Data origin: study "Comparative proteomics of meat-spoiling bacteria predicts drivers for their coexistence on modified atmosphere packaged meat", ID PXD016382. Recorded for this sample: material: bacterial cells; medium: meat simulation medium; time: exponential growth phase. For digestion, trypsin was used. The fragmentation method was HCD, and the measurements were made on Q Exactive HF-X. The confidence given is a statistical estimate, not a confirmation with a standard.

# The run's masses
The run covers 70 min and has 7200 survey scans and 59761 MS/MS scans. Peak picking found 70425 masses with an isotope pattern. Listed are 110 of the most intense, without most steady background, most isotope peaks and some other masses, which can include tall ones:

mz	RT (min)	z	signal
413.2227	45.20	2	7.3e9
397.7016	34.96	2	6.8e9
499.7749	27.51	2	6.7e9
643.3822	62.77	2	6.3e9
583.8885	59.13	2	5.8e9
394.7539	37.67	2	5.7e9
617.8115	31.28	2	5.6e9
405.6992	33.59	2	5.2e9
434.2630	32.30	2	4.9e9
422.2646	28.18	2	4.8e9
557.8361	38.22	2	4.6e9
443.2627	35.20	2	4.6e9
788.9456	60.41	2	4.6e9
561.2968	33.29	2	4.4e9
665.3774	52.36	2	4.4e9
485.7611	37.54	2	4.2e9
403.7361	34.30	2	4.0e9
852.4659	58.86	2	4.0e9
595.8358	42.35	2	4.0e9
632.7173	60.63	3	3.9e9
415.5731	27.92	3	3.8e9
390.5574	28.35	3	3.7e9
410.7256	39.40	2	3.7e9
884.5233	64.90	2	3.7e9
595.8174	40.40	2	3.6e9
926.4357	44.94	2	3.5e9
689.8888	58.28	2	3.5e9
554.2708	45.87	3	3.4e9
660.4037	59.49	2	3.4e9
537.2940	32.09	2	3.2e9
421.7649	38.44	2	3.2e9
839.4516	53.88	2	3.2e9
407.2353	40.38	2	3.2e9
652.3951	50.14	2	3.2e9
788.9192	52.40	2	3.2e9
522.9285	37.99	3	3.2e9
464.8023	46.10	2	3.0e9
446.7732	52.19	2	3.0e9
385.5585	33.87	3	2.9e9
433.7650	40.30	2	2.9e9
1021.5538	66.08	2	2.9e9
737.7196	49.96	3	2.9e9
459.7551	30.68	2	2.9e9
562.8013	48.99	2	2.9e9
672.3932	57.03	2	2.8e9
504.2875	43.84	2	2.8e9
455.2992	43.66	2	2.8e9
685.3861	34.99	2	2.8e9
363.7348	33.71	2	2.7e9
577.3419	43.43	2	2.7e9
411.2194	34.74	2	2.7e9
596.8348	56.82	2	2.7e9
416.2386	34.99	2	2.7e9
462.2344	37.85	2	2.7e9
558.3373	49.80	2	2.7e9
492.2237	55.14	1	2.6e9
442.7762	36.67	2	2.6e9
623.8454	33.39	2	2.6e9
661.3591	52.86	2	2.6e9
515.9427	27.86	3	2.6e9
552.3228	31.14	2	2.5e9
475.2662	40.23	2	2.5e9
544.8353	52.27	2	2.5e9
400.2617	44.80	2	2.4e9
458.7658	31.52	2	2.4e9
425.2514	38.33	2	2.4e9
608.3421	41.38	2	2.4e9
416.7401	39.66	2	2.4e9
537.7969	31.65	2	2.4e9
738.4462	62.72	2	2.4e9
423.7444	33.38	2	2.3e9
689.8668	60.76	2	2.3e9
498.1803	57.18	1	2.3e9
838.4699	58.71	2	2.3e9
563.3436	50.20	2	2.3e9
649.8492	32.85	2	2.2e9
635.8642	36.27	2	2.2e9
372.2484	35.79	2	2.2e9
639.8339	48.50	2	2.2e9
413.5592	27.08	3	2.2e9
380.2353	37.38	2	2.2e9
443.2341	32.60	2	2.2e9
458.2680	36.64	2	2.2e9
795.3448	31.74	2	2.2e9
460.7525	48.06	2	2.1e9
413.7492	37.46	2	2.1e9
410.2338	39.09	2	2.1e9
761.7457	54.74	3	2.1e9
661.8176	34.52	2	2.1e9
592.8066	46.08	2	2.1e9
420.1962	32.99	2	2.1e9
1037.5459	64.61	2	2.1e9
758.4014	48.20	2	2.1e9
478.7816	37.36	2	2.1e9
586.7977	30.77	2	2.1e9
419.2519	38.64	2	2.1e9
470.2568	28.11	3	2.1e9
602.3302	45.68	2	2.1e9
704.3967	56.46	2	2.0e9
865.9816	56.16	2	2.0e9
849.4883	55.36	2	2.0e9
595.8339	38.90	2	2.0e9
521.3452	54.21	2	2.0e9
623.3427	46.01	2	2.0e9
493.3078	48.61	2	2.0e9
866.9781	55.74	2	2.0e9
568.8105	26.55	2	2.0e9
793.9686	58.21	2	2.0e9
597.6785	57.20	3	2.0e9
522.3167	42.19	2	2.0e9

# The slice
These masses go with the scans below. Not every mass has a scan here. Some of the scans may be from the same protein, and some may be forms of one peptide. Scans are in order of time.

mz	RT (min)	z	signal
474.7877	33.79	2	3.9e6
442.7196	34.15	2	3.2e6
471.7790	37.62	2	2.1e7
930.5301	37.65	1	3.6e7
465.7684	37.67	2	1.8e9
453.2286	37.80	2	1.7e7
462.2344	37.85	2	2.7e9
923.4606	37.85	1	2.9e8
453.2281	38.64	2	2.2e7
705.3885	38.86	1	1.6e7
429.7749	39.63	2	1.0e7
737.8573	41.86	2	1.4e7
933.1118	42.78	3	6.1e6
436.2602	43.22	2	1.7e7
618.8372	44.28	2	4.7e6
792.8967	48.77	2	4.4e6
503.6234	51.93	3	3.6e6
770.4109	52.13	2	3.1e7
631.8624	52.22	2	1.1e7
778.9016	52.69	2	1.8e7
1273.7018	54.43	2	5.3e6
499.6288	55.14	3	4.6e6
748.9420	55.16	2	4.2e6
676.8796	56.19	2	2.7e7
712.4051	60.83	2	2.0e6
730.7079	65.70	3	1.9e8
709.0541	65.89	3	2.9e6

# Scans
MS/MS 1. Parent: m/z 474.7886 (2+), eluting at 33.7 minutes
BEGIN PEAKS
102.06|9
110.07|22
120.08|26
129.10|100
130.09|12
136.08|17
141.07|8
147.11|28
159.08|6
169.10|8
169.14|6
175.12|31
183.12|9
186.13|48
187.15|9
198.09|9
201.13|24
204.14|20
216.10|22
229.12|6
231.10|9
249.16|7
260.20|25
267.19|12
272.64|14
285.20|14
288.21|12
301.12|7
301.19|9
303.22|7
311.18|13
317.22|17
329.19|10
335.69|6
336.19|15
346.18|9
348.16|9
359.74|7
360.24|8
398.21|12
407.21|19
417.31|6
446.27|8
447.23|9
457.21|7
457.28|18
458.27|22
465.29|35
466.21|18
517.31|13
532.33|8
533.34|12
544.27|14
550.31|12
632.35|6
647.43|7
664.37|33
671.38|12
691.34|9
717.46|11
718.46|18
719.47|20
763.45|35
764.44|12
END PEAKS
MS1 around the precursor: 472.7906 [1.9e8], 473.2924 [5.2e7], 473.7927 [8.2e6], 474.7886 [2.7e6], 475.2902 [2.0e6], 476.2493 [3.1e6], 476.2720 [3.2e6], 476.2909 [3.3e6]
Ranking:
1. GKVFAEIGK [near certain]
Peak assignments: 102.06 imm E, 120.08 imm F, 129.10 y1-H2O, 130.09 y1-NH3, 147.11 y1, 169.10 b2-NH3, 186.13 b2, 204.14 y2, 267.19 b3-H2O, 285.20 b3, 317.22 y3, 348.16 internal FAE, 446.27 y4, 447.23 internal VFAE, 517.31 y5, 632.35 b6, 664.37 y6, 763.45 y7

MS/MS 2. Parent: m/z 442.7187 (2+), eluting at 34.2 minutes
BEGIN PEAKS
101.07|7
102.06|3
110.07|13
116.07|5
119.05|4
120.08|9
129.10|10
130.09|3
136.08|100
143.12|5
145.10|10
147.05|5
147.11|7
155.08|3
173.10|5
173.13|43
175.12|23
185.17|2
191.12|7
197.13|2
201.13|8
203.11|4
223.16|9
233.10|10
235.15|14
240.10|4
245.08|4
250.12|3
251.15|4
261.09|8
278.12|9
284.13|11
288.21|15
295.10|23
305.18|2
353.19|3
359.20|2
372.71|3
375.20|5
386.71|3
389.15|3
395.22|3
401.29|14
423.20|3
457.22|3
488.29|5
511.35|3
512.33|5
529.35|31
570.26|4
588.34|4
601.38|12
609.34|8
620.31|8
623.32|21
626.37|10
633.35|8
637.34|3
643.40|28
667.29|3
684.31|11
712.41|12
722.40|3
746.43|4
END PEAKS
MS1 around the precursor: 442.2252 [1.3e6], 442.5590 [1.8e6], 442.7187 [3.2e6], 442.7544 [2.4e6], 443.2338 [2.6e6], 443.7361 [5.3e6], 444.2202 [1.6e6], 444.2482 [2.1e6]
Ranking:
1. SLNFM[Oxidation]EK [very likely]
Peak assignments: 102.06 imm E, 120.08 imm F, 129.10 y1-H2O, 130.09 y1-NH3, 147.11 y1, 173.13 a2, 201.13 b2, 359.20 y3-CH4SO, 423.20 y3, 570.26 y4, 620.31 y5-CH4SO, 667.29 y5-NH3, 684.31 y5

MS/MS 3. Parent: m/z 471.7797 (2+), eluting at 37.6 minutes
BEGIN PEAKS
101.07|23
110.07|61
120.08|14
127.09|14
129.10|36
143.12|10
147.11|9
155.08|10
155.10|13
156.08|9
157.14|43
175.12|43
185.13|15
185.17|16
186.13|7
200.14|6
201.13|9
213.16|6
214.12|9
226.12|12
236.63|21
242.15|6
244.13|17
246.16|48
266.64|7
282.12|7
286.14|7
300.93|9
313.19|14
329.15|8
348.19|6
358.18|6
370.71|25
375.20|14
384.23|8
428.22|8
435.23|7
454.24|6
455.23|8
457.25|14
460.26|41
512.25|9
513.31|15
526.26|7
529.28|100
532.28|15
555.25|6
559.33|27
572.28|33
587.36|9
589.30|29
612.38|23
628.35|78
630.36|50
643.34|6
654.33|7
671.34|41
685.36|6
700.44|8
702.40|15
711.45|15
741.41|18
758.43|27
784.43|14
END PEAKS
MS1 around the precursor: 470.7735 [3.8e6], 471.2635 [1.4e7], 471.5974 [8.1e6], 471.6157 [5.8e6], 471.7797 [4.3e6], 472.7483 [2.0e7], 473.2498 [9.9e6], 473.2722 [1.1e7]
Ranking:
1. ALQAVGLDR [near certain]
Peak assignments: 101.07 imm Q, 157.14 a2, 175.12 y1, 185.13 b2, 286.14 internal GLD, 313.19 b3, 370.71 y7-H2O(2+), 384.23 b4, 460.26 y4, 559.33 y5, 630.36 y6, 758.43 y7
Probably co-isolated: DKNVDVIVGPEAR [z=3] - 244.13 b2, 246.16 y2, 358.18 b3, 375.20 y3, 457.25 b4, 529.28 y5, 572.28 b5, 628.35 y6, 671.34 b6, 784.43 b7

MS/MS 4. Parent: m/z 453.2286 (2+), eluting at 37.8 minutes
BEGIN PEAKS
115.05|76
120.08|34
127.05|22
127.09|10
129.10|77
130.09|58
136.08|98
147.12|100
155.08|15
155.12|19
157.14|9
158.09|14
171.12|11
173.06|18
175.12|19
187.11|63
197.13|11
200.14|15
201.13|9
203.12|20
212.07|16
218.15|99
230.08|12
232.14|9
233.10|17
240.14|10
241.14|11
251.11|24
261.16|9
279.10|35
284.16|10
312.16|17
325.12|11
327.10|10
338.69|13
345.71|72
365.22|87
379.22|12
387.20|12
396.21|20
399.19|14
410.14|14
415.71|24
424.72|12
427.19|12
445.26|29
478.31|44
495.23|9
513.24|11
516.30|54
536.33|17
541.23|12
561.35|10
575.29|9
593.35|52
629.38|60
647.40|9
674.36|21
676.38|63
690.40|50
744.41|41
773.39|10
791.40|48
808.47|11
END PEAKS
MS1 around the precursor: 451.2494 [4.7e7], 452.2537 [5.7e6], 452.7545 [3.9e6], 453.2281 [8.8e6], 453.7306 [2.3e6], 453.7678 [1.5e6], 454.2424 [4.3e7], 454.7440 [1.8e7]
Ranking:
1. GGDDT[Dehydrated]LFAK [toss-up]
2. GGDD[Dehydrated]TLFAK [long shot]
These differ only in where the modification sits.
Peak assignments (best match): 115.05 b2, 120.08 imm F, 129.10 y1-H2O, 130.09 y1-NH3, 147.12 y1, 173.06 internal GD, 197.13 internal T[Dehydrated]L, 200.14 y2-H2O, 201.13 y2-NH3, 212.07 b3-H2O, 218.15 y2, 230.08 b3, 261.16 internal LF, 312.16 internal DT[Dehydrated]L, 327.10 b4-H2O, 338.69 y6(2+), 365.22 y3, 387.20 y7-H2O(2+), 396.21 y7(2+), 410.14 b5-H2O, 415.71 y8-H2O(2+), 424.72 y8(2+), 427.19 internal DDT[Dehydrated]L, 478.31 y4, 513.24 a6, 541.23 b6, 561.35 y5, 676.38 y6, 773.39 y7-H2O, 791.40 y7

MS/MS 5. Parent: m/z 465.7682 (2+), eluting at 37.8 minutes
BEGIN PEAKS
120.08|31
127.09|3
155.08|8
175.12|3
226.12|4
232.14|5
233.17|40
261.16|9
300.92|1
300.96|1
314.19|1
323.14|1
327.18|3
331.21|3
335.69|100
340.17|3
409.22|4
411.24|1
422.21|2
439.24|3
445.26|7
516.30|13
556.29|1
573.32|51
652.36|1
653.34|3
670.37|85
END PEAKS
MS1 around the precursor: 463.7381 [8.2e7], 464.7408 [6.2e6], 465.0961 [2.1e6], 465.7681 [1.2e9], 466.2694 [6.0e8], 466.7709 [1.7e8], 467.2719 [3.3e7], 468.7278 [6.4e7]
Ranking:
1. IFPGANVGR [near certain]
Peak assignments: 120.08 imm F, 127.09 internal PG-CO, 155.08 internal PG, 175.12 y1, 226.12 internal PGA, 232.14 y2, 233.17 a2, 261.16 b2, 314.19 y3-NH3, 327.18 y7-NH3(2+), 331.21 y3, 335.69 y7(2+), 340.17 internal PGAN, 409.22 y8(2+), 439.24 internal PGANV, 445.26 y4, 516.30 y5, 556.29 y6-NH3, 573.32 y6, 653.34 y7-NH3, 670.37 y7

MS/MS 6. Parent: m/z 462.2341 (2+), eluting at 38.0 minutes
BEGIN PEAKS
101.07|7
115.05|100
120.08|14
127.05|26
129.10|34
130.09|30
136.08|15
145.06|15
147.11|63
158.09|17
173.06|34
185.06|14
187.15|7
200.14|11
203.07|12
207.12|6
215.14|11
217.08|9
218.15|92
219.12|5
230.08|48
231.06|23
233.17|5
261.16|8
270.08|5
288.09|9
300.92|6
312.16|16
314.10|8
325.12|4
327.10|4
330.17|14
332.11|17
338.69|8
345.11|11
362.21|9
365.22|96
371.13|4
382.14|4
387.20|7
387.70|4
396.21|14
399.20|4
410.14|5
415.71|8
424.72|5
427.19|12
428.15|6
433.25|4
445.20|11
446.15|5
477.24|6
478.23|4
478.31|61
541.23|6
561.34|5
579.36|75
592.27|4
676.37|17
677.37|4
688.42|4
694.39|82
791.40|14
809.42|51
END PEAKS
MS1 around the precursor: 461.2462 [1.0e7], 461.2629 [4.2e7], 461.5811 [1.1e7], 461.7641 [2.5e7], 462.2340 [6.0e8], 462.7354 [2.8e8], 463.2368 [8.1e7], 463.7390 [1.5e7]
Ranking:
1. GGDDTLFAK [near certain]
Peak assignments: 115.05 b2, 120.08 imm F, 129.10 y1-H2O, 130.09 y1-NH3, 145.06 internal GD-CO, 147.11 y1, 173.06 internal GD, 187.15 internal TL-CO, 200.14 y2-H2O, 203.07 internal DD-CO, 215.14 internal TL, 217.08 internal DT, 218.15 y2, 219.12 internal FA, 230.08 b3, 231.06 internal DD, 233.17 internal LF-CO, 261.16 internal LF, 288.09 internal GDD, 312.16 internal DTL-H2O, 314.10 internal DDT-H2O, 327.10 b4-H2O, 330.17 internal DTL, 332.11 internal DDT, 338.69 y6-H2O(2+), 345.11 b4, 362.21 internal TLF, 365.22 y3, 396.21 y7-H2O(2+), 424.72 y8-H2O(2+), 428.15 b5-H2O, 433.25 internal TLFA, 445.20 internal DDTL, 446.15 b5, 477.24 internal DTLF, 478.31 y4, 541.23 b6-H2O, 561.34 y5-H2O, 579.36 y5, 676.37 y6-H2O, 677.37 y6-NH3, 694.39 y6, 791.40 y7-H2O, 809.42 y7

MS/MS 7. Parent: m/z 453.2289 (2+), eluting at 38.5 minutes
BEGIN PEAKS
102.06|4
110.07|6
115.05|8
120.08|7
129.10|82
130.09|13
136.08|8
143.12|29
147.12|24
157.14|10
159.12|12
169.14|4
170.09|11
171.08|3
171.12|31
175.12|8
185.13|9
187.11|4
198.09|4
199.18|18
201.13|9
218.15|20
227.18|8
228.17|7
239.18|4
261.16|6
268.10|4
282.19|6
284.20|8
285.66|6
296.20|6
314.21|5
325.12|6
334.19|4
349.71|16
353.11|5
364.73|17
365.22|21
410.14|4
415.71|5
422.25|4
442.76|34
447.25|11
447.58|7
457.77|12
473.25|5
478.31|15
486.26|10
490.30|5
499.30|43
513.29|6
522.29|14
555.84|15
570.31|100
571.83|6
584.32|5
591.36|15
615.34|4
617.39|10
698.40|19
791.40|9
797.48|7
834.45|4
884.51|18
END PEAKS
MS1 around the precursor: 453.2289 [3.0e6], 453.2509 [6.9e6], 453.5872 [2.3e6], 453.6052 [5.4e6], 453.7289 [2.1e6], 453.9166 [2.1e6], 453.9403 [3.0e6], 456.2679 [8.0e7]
Ranking:
1. GGD[Dehydrated]DTLFAK [long shot]
2. GGDD[Dehydrated]TLFAK [long shot]
3. GGDDT[Dehydrated]LFAK [long shot]
These differ only in where the modification sits.
Peak assignments (best match): 115.05 b2, 120.08 imm F, 129.10 y1-H2O, 130.09 y1-NH3, 147.12 y1, 201.13 y2-NH3, 218.15 y2, 365.22 y3, 410.14 b5-H2O, 415.71 y8-H2O(2+), 478.31 y4, 791.40 y7

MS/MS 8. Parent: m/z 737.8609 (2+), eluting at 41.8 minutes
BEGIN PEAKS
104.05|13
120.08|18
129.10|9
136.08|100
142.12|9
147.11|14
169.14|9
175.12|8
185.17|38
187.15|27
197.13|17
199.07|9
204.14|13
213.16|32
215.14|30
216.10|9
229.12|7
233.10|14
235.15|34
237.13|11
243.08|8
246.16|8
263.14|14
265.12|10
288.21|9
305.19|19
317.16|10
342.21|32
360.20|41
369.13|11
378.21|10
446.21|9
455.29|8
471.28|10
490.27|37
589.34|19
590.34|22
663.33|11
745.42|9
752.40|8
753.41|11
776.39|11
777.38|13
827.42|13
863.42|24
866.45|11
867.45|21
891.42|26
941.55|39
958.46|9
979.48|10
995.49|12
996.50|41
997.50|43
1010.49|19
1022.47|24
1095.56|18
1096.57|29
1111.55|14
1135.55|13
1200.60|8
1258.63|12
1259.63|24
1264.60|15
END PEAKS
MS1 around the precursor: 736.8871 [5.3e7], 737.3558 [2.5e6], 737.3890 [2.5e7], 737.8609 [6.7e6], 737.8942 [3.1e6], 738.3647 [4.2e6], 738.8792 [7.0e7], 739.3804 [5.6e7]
Ranking:
1. GGTFTFSGESEQVK via the M+1 peak [very likely]
Peak assignments: 120.08 imm F, 129.10 y1-H2O, 147.11 y1, 216.10 b3, 446.21 b5-H2O, 776.39 y7, 863.42 y8, 1010.49 y9, 1111.55 y10, 1258.63 y11, 1259.63 y11 iso1

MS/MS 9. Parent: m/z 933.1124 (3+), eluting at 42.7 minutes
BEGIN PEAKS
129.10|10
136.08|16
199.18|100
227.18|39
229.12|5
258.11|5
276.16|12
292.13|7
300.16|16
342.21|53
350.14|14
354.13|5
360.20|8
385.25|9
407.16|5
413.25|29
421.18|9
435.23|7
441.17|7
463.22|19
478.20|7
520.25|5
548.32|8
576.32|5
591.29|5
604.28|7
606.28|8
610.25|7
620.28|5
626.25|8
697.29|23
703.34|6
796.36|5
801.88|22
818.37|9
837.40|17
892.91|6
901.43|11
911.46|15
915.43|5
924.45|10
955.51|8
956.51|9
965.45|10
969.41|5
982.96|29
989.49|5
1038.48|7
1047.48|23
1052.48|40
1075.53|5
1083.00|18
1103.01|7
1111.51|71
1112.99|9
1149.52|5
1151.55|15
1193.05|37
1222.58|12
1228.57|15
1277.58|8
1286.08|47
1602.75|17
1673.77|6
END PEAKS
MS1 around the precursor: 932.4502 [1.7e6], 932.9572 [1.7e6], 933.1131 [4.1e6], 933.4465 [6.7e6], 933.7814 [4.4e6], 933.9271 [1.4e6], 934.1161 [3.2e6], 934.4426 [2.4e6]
Ranking:
1. IIDAYGAEYQAPNIEEREESNEKE [near certain]
Peak assignments: 136.08 imm Y, 199.18 a2, 227.18 b2, 229.12 internal ID, 258.11 internal GAE, 276.16 y2, 292.13 internal YQ, 300.16 internal IDA, 342.21 b3, 350.14 internal DAY, 385.25 a4, 407.16 internal DAYG, 413.25 b4, 421.18 internal EYQ, 463.22 internal IDAY, 548.32 a5, 576.32 b5, 606.28 y5, 801.88 y13(2+), 837.40 y14(2+), 892.91 y15-NH3(2+), 901.43 y15(2+), 982.96 y16(2+), 1038.48 y17-H2O(2+), 1047.48 y17(2+), 1083.00 y18(2+), 1103.01 y19-NH3(2+), 1111.51 y19(2+), 1149.52 y9, 1193.05 y20(2+), 1228.57 y21(2+), 1286.08 y22(2+), 1602.75 y13, 1673.77 y14

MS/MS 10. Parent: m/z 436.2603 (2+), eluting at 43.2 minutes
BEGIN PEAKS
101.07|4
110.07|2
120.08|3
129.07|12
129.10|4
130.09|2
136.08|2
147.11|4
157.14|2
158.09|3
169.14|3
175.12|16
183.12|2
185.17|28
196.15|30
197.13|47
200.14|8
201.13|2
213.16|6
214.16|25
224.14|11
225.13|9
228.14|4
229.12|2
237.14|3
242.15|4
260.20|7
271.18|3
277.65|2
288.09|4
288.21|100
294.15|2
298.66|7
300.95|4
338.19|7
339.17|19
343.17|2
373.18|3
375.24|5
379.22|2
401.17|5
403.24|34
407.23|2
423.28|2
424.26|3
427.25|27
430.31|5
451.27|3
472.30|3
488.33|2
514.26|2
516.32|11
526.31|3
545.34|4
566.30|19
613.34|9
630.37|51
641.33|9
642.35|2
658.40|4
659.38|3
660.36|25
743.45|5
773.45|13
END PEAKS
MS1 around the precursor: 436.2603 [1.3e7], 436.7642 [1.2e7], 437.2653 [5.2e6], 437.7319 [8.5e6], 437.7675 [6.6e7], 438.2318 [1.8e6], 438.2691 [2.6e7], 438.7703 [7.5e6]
Ranking:
1. QINIDLR [near certain]
Peak assignments: 101.07 a1, 158.09 y1-NH3, 175.12 y1, 200.14 internal IN-CO, 201.13 internal ID-CO, 214.16 a2, 224.14 b2-H2O, 225.13 b2-NH3, 228.14 internal IN, 229.12 internal ID, 242.15 b2, 271.18 y2-NH3, 288.21 y2, 338.19 b3-H2O, 339.17 b3-NH3, 343.17 internal NID, 403.24 y3, 427.25 parent-H2O(2+), 451.27 b4-H2O, 516.32 y4, 566.30 b5-H2O, 613.34 y5-NH3, 630.37 y5, 743.45 y6

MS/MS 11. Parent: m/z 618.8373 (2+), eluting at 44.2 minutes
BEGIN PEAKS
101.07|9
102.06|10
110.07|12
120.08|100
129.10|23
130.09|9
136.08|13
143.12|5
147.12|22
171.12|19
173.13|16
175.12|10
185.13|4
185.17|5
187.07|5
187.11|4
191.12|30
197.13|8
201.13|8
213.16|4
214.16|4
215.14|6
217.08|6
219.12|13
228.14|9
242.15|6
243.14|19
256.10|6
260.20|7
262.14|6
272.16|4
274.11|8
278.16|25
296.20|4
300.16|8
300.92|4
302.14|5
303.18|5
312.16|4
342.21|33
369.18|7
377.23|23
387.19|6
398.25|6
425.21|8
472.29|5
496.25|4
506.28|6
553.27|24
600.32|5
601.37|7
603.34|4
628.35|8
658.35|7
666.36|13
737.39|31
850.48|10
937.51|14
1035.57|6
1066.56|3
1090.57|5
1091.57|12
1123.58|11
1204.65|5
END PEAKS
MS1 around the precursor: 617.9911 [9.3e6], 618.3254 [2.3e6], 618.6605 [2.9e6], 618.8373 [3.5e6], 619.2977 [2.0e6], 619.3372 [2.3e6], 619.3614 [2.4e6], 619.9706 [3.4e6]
Ranking:
1. LGESIAIGAYDK [near certain]
Peak assignments: 102.06 imm E, 129.10 y1-H2O, 130.09 y1-NH3, 136.08 imm Y, 143.12 a2, 147.12 y1, 171.12 b2, 242.15 internal AIG, 256.10 internal GES-H2O, 262.14 y2, 272.16 a3, 274.11 internal GES, 300.16 b3, 369.18 b4-H2O, 387.19 b4, 425.21 y3, 496.25 y4, 553.27 y5, 666.36 y6, 737.39 y7, 850.48 y8, 937.51 y9, 1066.56 y10, 1123.58 y11

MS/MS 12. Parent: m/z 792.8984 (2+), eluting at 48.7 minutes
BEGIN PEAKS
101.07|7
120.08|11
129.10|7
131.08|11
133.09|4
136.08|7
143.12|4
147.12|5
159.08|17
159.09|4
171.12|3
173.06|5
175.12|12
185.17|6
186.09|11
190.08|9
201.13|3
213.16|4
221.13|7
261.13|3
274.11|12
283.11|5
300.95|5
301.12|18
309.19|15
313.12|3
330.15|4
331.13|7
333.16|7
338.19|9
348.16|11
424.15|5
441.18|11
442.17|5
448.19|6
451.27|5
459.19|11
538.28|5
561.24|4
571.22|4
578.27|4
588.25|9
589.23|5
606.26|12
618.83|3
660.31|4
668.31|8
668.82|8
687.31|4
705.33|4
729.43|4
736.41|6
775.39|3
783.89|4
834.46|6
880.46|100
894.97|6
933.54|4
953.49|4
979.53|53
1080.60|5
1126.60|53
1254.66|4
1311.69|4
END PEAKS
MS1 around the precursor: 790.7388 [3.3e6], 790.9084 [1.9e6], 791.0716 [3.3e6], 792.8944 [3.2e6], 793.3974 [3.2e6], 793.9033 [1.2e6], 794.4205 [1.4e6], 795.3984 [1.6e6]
Ranking:
1. SADGQFVSGGS[Formyl]ILYR [very likely]
Peak assignments: 101.07 imm Q, 120.08 imm F, 131.08 a2, 136.08 imm Y, 159.08 b2, 173.06 internal DG, 175.12 y1, 186.09 internal GQ, 274.11 b3, 301.12 internal DGQ, 313.12 b4-H2O, 331.13 b4, 333.16 internal GQF, 338.19 y2, 441.18 b5-H2O, 442.17 b5-NH3, 448.19 internal DGQF, 451.27 y3, 459.19 b5, 578.27 a6, 588.25 b6-H2O, 589.23 b6-NH3, 606.26 b6, 618.83 y11-H2O(2+), 687.31 b7-H2O, 705.33 b7, 736.41 y6, 783.89 parent-H2O(2+), 880.46 y8, 979.53 y9, 1126.60 y10, 1254.66 y11, 1311.69 y12

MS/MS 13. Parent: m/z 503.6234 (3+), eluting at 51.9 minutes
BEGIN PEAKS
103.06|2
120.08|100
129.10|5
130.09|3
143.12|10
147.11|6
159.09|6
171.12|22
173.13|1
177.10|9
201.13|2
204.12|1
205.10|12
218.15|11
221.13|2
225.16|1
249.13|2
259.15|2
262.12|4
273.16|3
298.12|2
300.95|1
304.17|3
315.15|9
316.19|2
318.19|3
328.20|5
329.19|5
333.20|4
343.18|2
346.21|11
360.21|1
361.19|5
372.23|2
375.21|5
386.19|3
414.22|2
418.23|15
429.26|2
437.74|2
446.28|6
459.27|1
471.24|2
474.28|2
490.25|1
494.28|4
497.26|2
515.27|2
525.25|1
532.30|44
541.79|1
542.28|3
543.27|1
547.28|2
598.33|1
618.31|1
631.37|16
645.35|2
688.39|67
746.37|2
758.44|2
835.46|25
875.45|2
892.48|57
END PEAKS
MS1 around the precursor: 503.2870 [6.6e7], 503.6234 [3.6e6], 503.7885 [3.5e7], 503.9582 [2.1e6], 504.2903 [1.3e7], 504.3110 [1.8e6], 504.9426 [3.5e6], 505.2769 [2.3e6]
Ranking:
1. LSLLDYTDATIKR [very likely]
Peak assignments: 173.13 a2, 201.13 b2, 541.79 y9(2+), 598.33 y10(2+)

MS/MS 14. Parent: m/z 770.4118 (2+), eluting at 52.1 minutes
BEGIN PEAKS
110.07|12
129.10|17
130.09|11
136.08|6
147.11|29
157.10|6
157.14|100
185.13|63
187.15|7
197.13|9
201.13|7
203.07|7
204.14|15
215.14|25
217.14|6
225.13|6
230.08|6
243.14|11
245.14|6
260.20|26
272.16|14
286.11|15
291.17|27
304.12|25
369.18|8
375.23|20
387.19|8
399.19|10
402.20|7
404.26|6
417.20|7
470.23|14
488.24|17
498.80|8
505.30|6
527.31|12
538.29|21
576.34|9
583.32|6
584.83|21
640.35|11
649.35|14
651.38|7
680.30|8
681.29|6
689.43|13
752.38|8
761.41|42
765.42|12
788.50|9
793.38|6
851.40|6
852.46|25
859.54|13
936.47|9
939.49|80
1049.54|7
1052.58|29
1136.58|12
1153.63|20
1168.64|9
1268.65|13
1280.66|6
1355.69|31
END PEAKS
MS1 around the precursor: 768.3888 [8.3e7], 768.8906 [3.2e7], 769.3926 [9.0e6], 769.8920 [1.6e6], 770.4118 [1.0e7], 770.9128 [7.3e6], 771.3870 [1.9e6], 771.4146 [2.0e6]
Ranking:
1. ALSDTLSSNLYDIK [near certain]
Peak assignments: 129.10 y1-H2O, 130.09 y1-NH3, 136.08 imm Y, 147.11 y1, 157.14 a2, 185.13 b2, 187.15 internal TL-CO, 197.13 internal TL-H2O, 201.13 internal LS, 203.07 internal SD, 215.14 internal TL, 260.20 y2, 272.16 b3, 286.11 internal SDT-H2O, 304.12 internal SDT, 369.18 b4-H2O, 375.23 y3, 387.19 b4, 402.20 internal LSSN, 417.20 internal LSDT, 470.23 b5-H2O, 488.24 b5, 538.29 y4, 583.32 b6-H2O, 651.38 y5, 761.41 parent-H2O(2+), 765.42 y6, 852.46 y7, 939.49 y8, 1052.58 y9, 1153.63 y10, 1268.65 y11, 1355.69 y12

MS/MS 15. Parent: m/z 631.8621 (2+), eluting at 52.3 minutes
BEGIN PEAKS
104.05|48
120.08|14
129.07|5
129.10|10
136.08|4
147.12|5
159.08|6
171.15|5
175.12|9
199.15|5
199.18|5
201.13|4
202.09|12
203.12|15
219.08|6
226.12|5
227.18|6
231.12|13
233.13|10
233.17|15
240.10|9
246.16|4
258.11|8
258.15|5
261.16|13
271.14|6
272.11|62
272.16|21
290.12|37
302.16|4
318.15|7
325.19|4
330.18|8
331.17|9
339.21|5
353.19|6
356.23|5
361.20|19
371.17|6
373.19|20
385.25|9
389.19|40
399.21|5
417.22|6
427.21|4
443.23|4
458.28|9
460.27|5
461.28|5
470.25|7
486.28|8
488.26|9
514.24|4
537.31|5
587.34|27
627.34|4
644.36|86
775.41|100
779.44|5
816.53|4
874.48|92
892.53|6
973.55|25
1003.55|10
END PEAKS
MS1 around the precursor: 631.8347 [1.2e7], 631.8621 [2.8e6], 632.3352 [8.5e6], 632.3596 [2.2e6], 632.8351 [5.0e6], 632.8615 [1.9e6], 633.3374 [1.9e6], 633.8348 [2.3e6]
Ranking:
1. EQILEIYINK [very likely]
Peak assignments: 129.10 y1-H2O, 136.08 imm Y, 147.12 y1, 240.10 b2-H2O, 258.11 b2, 261.16 y2, 353.19 b3-H2O, 356.23 y3-H2O, 537.31 y4, 779.44 y6, 892.53 y7
Probably co-isolated: ASMVVMGPMLAR [z=2] - 159.08 b2, 175.12 y1, 246.16 y2, 290.12 b3, 389.19 b4, 488.26 b5, 587.34 y5, 644.36 y6, 775.41 y7, 874.48 y8, 973.55 y9

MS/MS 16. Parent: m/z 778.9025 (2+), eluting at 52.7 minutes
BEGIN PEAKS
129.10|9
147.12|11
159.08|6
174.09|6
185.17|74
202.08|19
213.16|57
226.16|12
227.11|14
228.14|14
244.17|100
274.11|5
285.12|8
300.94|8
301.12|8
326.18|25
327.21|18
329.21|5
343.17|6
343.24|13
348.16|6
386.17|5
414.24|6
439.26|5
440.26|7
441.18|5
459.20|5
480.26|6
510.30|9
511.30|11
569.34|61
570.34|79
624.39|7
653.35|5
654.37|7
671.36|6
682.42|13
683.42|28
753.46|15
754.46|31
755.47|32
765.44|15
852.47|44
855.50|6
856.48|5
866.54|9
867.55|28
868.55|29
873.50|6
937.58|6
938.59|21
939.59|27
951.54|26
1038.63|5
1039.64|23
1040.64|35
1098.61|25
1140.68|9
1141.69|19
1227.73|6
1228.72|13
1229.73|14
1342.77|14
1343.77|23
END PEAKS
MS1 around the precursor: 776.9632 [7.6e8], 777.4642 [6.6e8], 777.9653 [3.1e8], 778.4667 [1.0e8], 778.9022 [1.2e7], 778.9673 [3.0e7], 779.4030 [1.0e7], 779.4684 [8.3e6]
Compared with scan 12, the neutral mass is about 27.99 Da lighter. Shared peaks include that scan's b2, b3 and b5. Moved by the same mass: scan 12's y8 to 852.47, y9 to 951.54, y10 to 1098.61.
Ranking:
1. SADGQFVSGGSILYR [very likely]
Peak assignments: 159.08 b2, 274.11 b3, 441.18 b5-H2O, 459.20 b5, 765.44 y7, 852.47 y8, 951.54 y9, 1098.61 y10

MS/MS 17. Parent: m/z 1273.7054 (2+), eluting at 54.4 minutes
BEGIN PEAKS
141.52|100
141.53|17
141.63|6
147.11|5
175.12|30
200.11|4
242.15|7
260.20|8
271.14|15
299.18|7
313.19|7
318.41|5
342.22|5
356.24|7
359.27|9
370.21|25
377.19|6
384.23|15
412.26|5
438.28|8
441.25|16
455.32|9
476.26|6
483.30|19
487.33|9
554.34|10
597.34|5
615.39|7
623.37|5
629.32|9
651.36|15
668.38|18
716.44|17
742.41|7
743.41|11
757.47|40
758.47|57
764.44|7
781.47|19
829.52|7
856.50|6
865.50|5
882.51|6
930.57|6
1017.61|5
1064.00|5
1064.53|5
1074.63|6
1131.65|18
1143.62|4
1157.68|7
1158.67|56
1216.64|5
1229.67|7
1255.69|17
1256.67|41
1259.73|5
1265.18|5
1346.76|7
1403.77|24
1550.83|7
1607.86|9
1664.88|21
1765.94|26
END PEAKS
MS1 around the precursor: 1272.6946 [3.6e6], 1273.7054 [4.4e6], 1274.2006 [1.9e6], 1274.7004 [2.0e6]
Ranking:
1. IAGAAVANITGGFGSQGGSTLTQQVIK [near certain]
Peak assignments: 147.11 y1, 200.11 internal AGA, 242.15 b3, 260.20 y2, 271.14 internal AGAA, 299.18 internal ANI, 313.19 b4, 359.27 y3, 384.23 b5, 483.30 b6, 487.33 y4, 554.34 b7, 615.39 y5, 651.36 b8-NH3, 668.38 b8, 716.44 y6, 764.44 b9-NH3, 781.47 b9, 829.52 y7, 882.51 b10, 930.57 y8, 1017.61 y9, 1074.63 y10, 1131.65 y11, 1143.62 b13, 1259.73 y12, 1265.18 parent-NH3(2+), 1346.76 y13, 1403.77 y14, 1550.83 y15, 1607.86 y16, 1664.88 y17, 1765.94 y18

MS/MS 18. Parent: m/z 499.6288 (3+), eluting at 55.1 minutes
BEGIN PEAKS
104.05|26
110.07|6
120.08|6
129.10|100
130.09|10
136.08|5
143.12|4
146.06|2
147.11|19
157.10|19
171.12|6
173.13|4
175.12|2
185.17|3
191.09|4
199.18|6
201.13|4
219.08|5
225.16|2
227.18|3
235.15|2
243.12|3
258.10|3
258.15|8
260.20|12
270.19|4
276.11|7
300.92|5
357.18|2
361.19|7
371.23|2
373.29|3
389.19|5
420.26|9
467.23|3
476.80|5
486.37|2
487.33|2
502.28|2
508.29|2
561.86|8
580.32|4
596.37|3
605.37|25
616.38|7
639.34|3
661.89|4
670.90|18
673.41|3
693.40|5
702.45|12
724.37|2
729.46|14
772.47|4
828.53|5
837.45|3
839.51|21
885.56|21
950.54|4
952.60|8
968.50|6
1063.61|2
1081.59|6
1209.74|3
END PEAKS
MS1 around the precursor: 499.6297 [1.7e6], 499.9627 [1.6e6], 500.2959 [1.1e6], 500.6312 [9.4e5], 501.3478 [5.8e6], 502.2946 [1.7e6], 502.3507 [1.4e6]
Ranking:
1. GVMSGLIHSELLLK [near certain]
Peak assignments: 104.05 imm M, 110.07 imm H, 129.10 a2, 130.09 y1-NH3, 143.12 internal GL-CO, 147.11 y1, 157.10 b2, 171.12 internal GL, 191.09 internal MS-CO, 199.18 internal LI-CO, 219.08 internal MS, 227.18 internal LI, 258.10 internal MSG-H2O, 258.15 internal SGL, 260.20 y2, 276.11 internal MSG, 371.23 internal SGLI, 373.29 y3, 389.19 internal MSGL, 420.26 y7(2+), 467.23 internal IHSE, 476.80 y8(2+), 486.37 y4, 561.86 y10(2+), 596.37 y11-H2O(2+), 605.37 y11(2+), 661.89 y12-H2O(2+), 670.90 y12(2+), 702.45 y6, 839.51 y7, 952.60 y8, 1209.74 y11

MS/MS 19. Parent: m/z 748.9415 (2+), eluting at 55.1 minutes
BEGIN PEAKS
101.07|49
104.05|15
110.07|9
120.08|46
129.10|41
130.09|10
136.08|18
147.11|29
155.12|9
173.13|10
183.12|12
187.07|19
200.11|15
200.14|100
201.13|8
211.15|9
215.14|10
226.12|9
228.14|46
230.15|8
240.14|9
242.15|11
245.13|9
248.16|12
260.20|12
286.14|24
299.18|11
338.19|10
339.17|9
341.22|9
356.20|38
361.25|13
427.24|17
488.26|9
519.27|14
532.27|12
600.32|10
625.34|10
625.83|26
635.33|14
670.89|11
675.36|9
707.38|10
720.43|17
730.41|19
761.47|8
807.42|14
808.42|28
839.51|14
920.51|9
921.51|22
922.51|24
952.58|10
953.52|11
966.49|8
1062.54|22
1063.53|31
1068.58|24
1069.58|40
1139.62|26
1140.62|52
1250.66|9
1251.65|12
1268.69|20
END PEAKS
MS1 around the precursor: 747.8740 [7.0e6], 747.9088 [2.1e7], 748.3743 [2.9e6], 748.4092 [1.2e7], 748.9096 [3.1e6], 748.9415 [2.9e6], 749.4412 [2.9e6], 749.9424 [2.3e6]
Same neutral mass as scan 18, in a different charge state and at about the same time. The peaks in common include scan 18's y1, y2, y7 and y12(2+).
Ranking:
1. GVMSGLIHSELLLK [very likely]
Peak assignments: 104.05 imm M, 110.07 imm H, 129.10 a2, 130.09 y1-NH3, 147.11 y1, 260.20 y2, 670.89 y12(2+), 720.43 y13(2+), 839.51 y7

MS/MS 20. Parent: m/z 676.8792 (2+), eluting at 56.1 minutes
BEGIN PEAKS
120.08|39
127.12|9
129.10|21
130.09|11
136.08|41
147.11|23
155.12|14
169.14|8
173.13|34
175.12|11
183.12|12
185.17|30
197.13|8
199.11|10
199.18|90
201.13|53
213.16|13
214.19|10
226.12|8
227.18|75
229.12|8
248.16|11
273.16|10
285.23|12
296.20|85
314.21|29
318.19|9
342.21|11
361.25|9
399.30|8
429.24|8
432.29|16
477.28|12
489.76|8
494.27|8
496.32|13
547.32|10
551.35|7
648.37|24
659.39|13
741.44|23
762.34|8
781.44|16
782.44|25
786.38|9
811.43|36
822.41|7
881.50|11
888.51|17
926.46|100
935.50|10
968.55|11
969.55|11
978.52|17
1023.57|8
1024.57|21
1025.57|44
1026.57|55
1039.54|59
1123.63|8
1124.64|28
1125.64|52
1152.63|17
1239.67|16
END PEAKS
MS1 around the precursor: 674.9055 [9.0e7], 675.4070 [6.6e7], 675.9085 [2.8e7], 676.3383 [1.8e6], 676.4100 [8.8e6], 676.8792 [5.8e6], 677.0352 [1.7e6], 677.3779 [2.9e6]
Ranking:
1. LSLLDYTDATIK [near certain]
Peak assignments: 129.10 y1-H2O, 130.09 y1-NH3, 136.08 imm Y, 147.11 y1, 173.13 a2, 183.12 b2-H2O, 201.13 b2, 296.20 b3-H2O, 314.21 b3, 342.21 internal LLD, 361.25 y3, 429.24 internal SLLD, 432.29 y4, 547.32 y5, 648.37 y6, 811.43 y7, 926.46 y8, 1039.54 y9, 1152.63 y10, 1239.67 y11

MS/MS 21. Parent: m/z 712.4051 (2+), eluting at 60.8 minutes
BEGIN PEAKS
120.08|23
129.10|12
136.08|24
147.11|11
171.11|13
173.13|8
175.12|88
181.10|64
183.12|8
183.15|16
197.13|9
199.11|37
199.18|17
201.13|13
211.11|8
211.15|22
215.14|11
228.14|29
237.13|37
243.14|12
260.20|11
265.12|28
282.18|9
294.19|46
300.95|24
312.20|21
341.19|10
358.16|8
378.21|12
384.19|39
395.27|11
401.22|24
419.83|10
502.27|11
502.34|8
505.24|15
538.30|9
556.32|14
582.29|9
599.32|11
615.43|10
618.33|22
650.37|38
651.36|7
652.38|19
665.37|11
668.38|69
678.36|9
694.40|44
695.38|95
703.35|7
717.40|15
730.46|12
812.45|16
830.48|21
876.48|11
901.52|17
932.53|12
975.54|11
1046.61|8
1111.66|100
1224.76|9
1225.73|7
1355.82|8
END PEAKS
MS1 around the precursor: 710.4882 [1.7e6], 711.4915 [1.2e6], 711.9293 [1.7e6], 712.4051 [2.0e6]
Ranking:
1. TYLAVVM[Oxidation]AVEALK [very likely]
Peak assignments: 129.10 y1-H2O, 136.08 imm Y, 147.11 y1, 237.13 a2, 260.20 y2, 265.12 b2, 378.21 b3, 876.48 y8, 1046.61 y10

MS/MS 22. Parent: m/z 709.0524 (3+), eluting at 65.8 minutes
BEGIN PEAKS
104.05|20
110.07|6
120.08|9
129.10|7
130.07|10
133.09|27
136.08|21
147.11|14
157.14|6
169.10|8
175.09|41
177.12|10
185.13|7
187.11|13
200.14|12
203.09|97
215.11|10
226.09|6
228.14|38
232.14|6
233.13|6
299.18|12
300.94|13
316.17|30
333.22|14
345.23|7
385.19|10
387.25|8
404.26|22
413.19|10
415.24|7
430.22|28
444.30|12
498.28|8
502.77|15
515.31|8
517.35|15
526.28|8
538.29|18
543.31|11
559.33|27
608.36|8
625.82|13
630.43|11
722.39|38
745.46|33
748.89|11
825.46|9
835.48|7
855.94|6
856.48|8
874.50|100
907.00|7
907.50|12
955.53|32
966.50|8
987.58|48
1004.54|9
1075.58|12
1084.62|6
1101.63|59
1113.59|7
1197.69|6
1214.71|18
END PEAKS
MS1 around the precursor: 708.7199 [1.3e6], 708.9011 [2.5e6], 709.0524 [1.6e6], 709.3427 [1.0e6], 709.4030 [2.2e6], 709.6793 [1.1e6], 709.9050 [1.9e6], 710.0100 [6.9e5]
Ranking:
1. VDPYLRPVYDALYDVLGR via the M+1 peak [very likely]
Peak assignments: 136.08 imm Y, 187.11 a2, 215.11 b2, 232.14 y2, 345.23 y3, 444.30 y4, 502.77 y9-NH3(2+), 543.31 b9-H2O(2+), 559.33 y5, 722.39 y6, 825.46 y14(2+), 835.48 y7, 907.00 y15(2+), 907.50 y15(2+) iso1, 955.53 y16(2+)

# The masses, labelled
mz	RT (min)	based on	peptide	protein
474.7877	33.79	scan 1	GKVFAEIGK	Putative peptidoglycan glycosyltransferase (Penicillin-binding protein) (A0A2X0QIQ3)
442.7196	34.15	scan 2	SLNFM[Oxidation]EK	Putative peptidoglycan glycosyltransferase (Penicillin-binding protein) (A0A2X0QIQ3)
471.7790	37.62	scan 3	ALQAVGLDR	Putative peptidoglycan glycosyltransferase (Penicillin-binding protein) (A0A2X0QIQ3)
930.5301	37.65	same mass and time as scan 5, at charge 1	IFPGANVGR	rpmA
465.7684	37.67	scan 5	IFPGANVGR	rpmA
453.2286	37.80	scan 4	GGDDT[Dehydrated]LFAK (site uncertain)	rpmA
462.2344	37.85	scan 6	GGDDTLFAK	rpmA
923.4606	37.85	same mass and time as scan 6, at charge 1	GGDDTLFAK	rpmA
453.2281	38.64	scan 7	GGD[Dehydrated]DTLFAK (site uncertain)	rpmA
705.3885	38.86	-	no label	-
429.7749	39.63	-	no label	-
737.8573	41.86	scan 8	GGTFTFSGESEQVK via the M+1 peak	PhoH-like protein (A0A1D2LDX6)
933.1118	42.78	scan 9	IIDAYGAEYQAPNIEEREESNEKE	PhoH-like protein (A0A1D2LDX6)
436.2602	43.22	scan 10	QINIDLR	PhoH-like protein (A0A1D2LDX6)
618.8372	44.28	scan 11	LGESIAIGAYDK	Putative peptidoglycan glycosyltransferase (Penicillin-binding protein) (A0A2X0QIQ3)
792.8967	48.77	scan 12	SADGQFVSGGS[Formyl]ILYR	rpmA
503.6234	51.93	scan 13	LSLLDYTDATIKR	Putative peptidoglycan glycosyltransferase (Penicillin-binding protein) (A0A2X0QIQ3)
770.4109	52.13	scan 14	ALSDTLSSNLYDIK	Putative peptidoglycan glycosyltransferase (Penicillin-binding protein) (A0A2X0QIQ3)
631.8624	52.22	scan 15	EQILEIYINK	Putative peptidoglycan glycosyltransferase (Penicillin-binding protein) (A0A2X0QIQ3)
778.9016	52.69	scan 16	SADGQFVSGGSILYR	rpmA
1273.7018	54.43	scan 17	IAGAAVANITGGFGSQGGSTLTQQVIK	Putative peptidoglycan glycosyltransferase (Penicillin-binding protein) (A0A2X0QIQ3)
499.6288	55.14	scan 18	GVMSGLIHSELLLK	PhoH-like protein (A0A1D2LDX6)
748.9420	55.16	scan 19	GVMSGLIHSELLLK	PhoH-like protein (A0A1D2LDX6)
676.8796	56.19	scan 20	LSLLDYTDATIK	Putative peptidoglycan glycosyltransferase (Penicillin-binding protein) (A0A2X0QIQ3)
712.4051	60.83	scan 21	TYLAVVM[Oxidation]AVEALK	PhoH-like protein (A0A1D2LDX6)
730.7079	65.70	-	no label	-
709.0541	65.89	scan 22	VDPYLRPVYDALYDVLGR via the M+1 peak	PhoH-like protein (A0A1D2LDX6)

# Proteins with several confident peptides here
- Scans 1, 2, 3, 11, 13, 14, 15, 17 and 20: 9 peptides of Putative peptidoglycan glycosyltransferase (Penicillin-binding protein) (BTBSAS_210019, A0A2X0QIQ3). These scans cover residues 74-96, 134-173, 191-200, 467-482 and 492-503 of its 797 residues.
- Scans 4, 5, 6, 7, 12 and 16: 3 peptides of Large ribosomal subunit protein bL27 (rpmA, A0A1D2LZK1). These scans cover residues 34-48 and 54-71 of its 97 residues.
- Scans 8, 9, 10, 18, 19, 21 and 22: 6 peptides of PhoH-like protein (CNY62_09665, A0A1D2LDX6). These scans cover residues 46-59, 75-81, 146-158, 189-206, 276-289 and 313-336 of its 336 residues.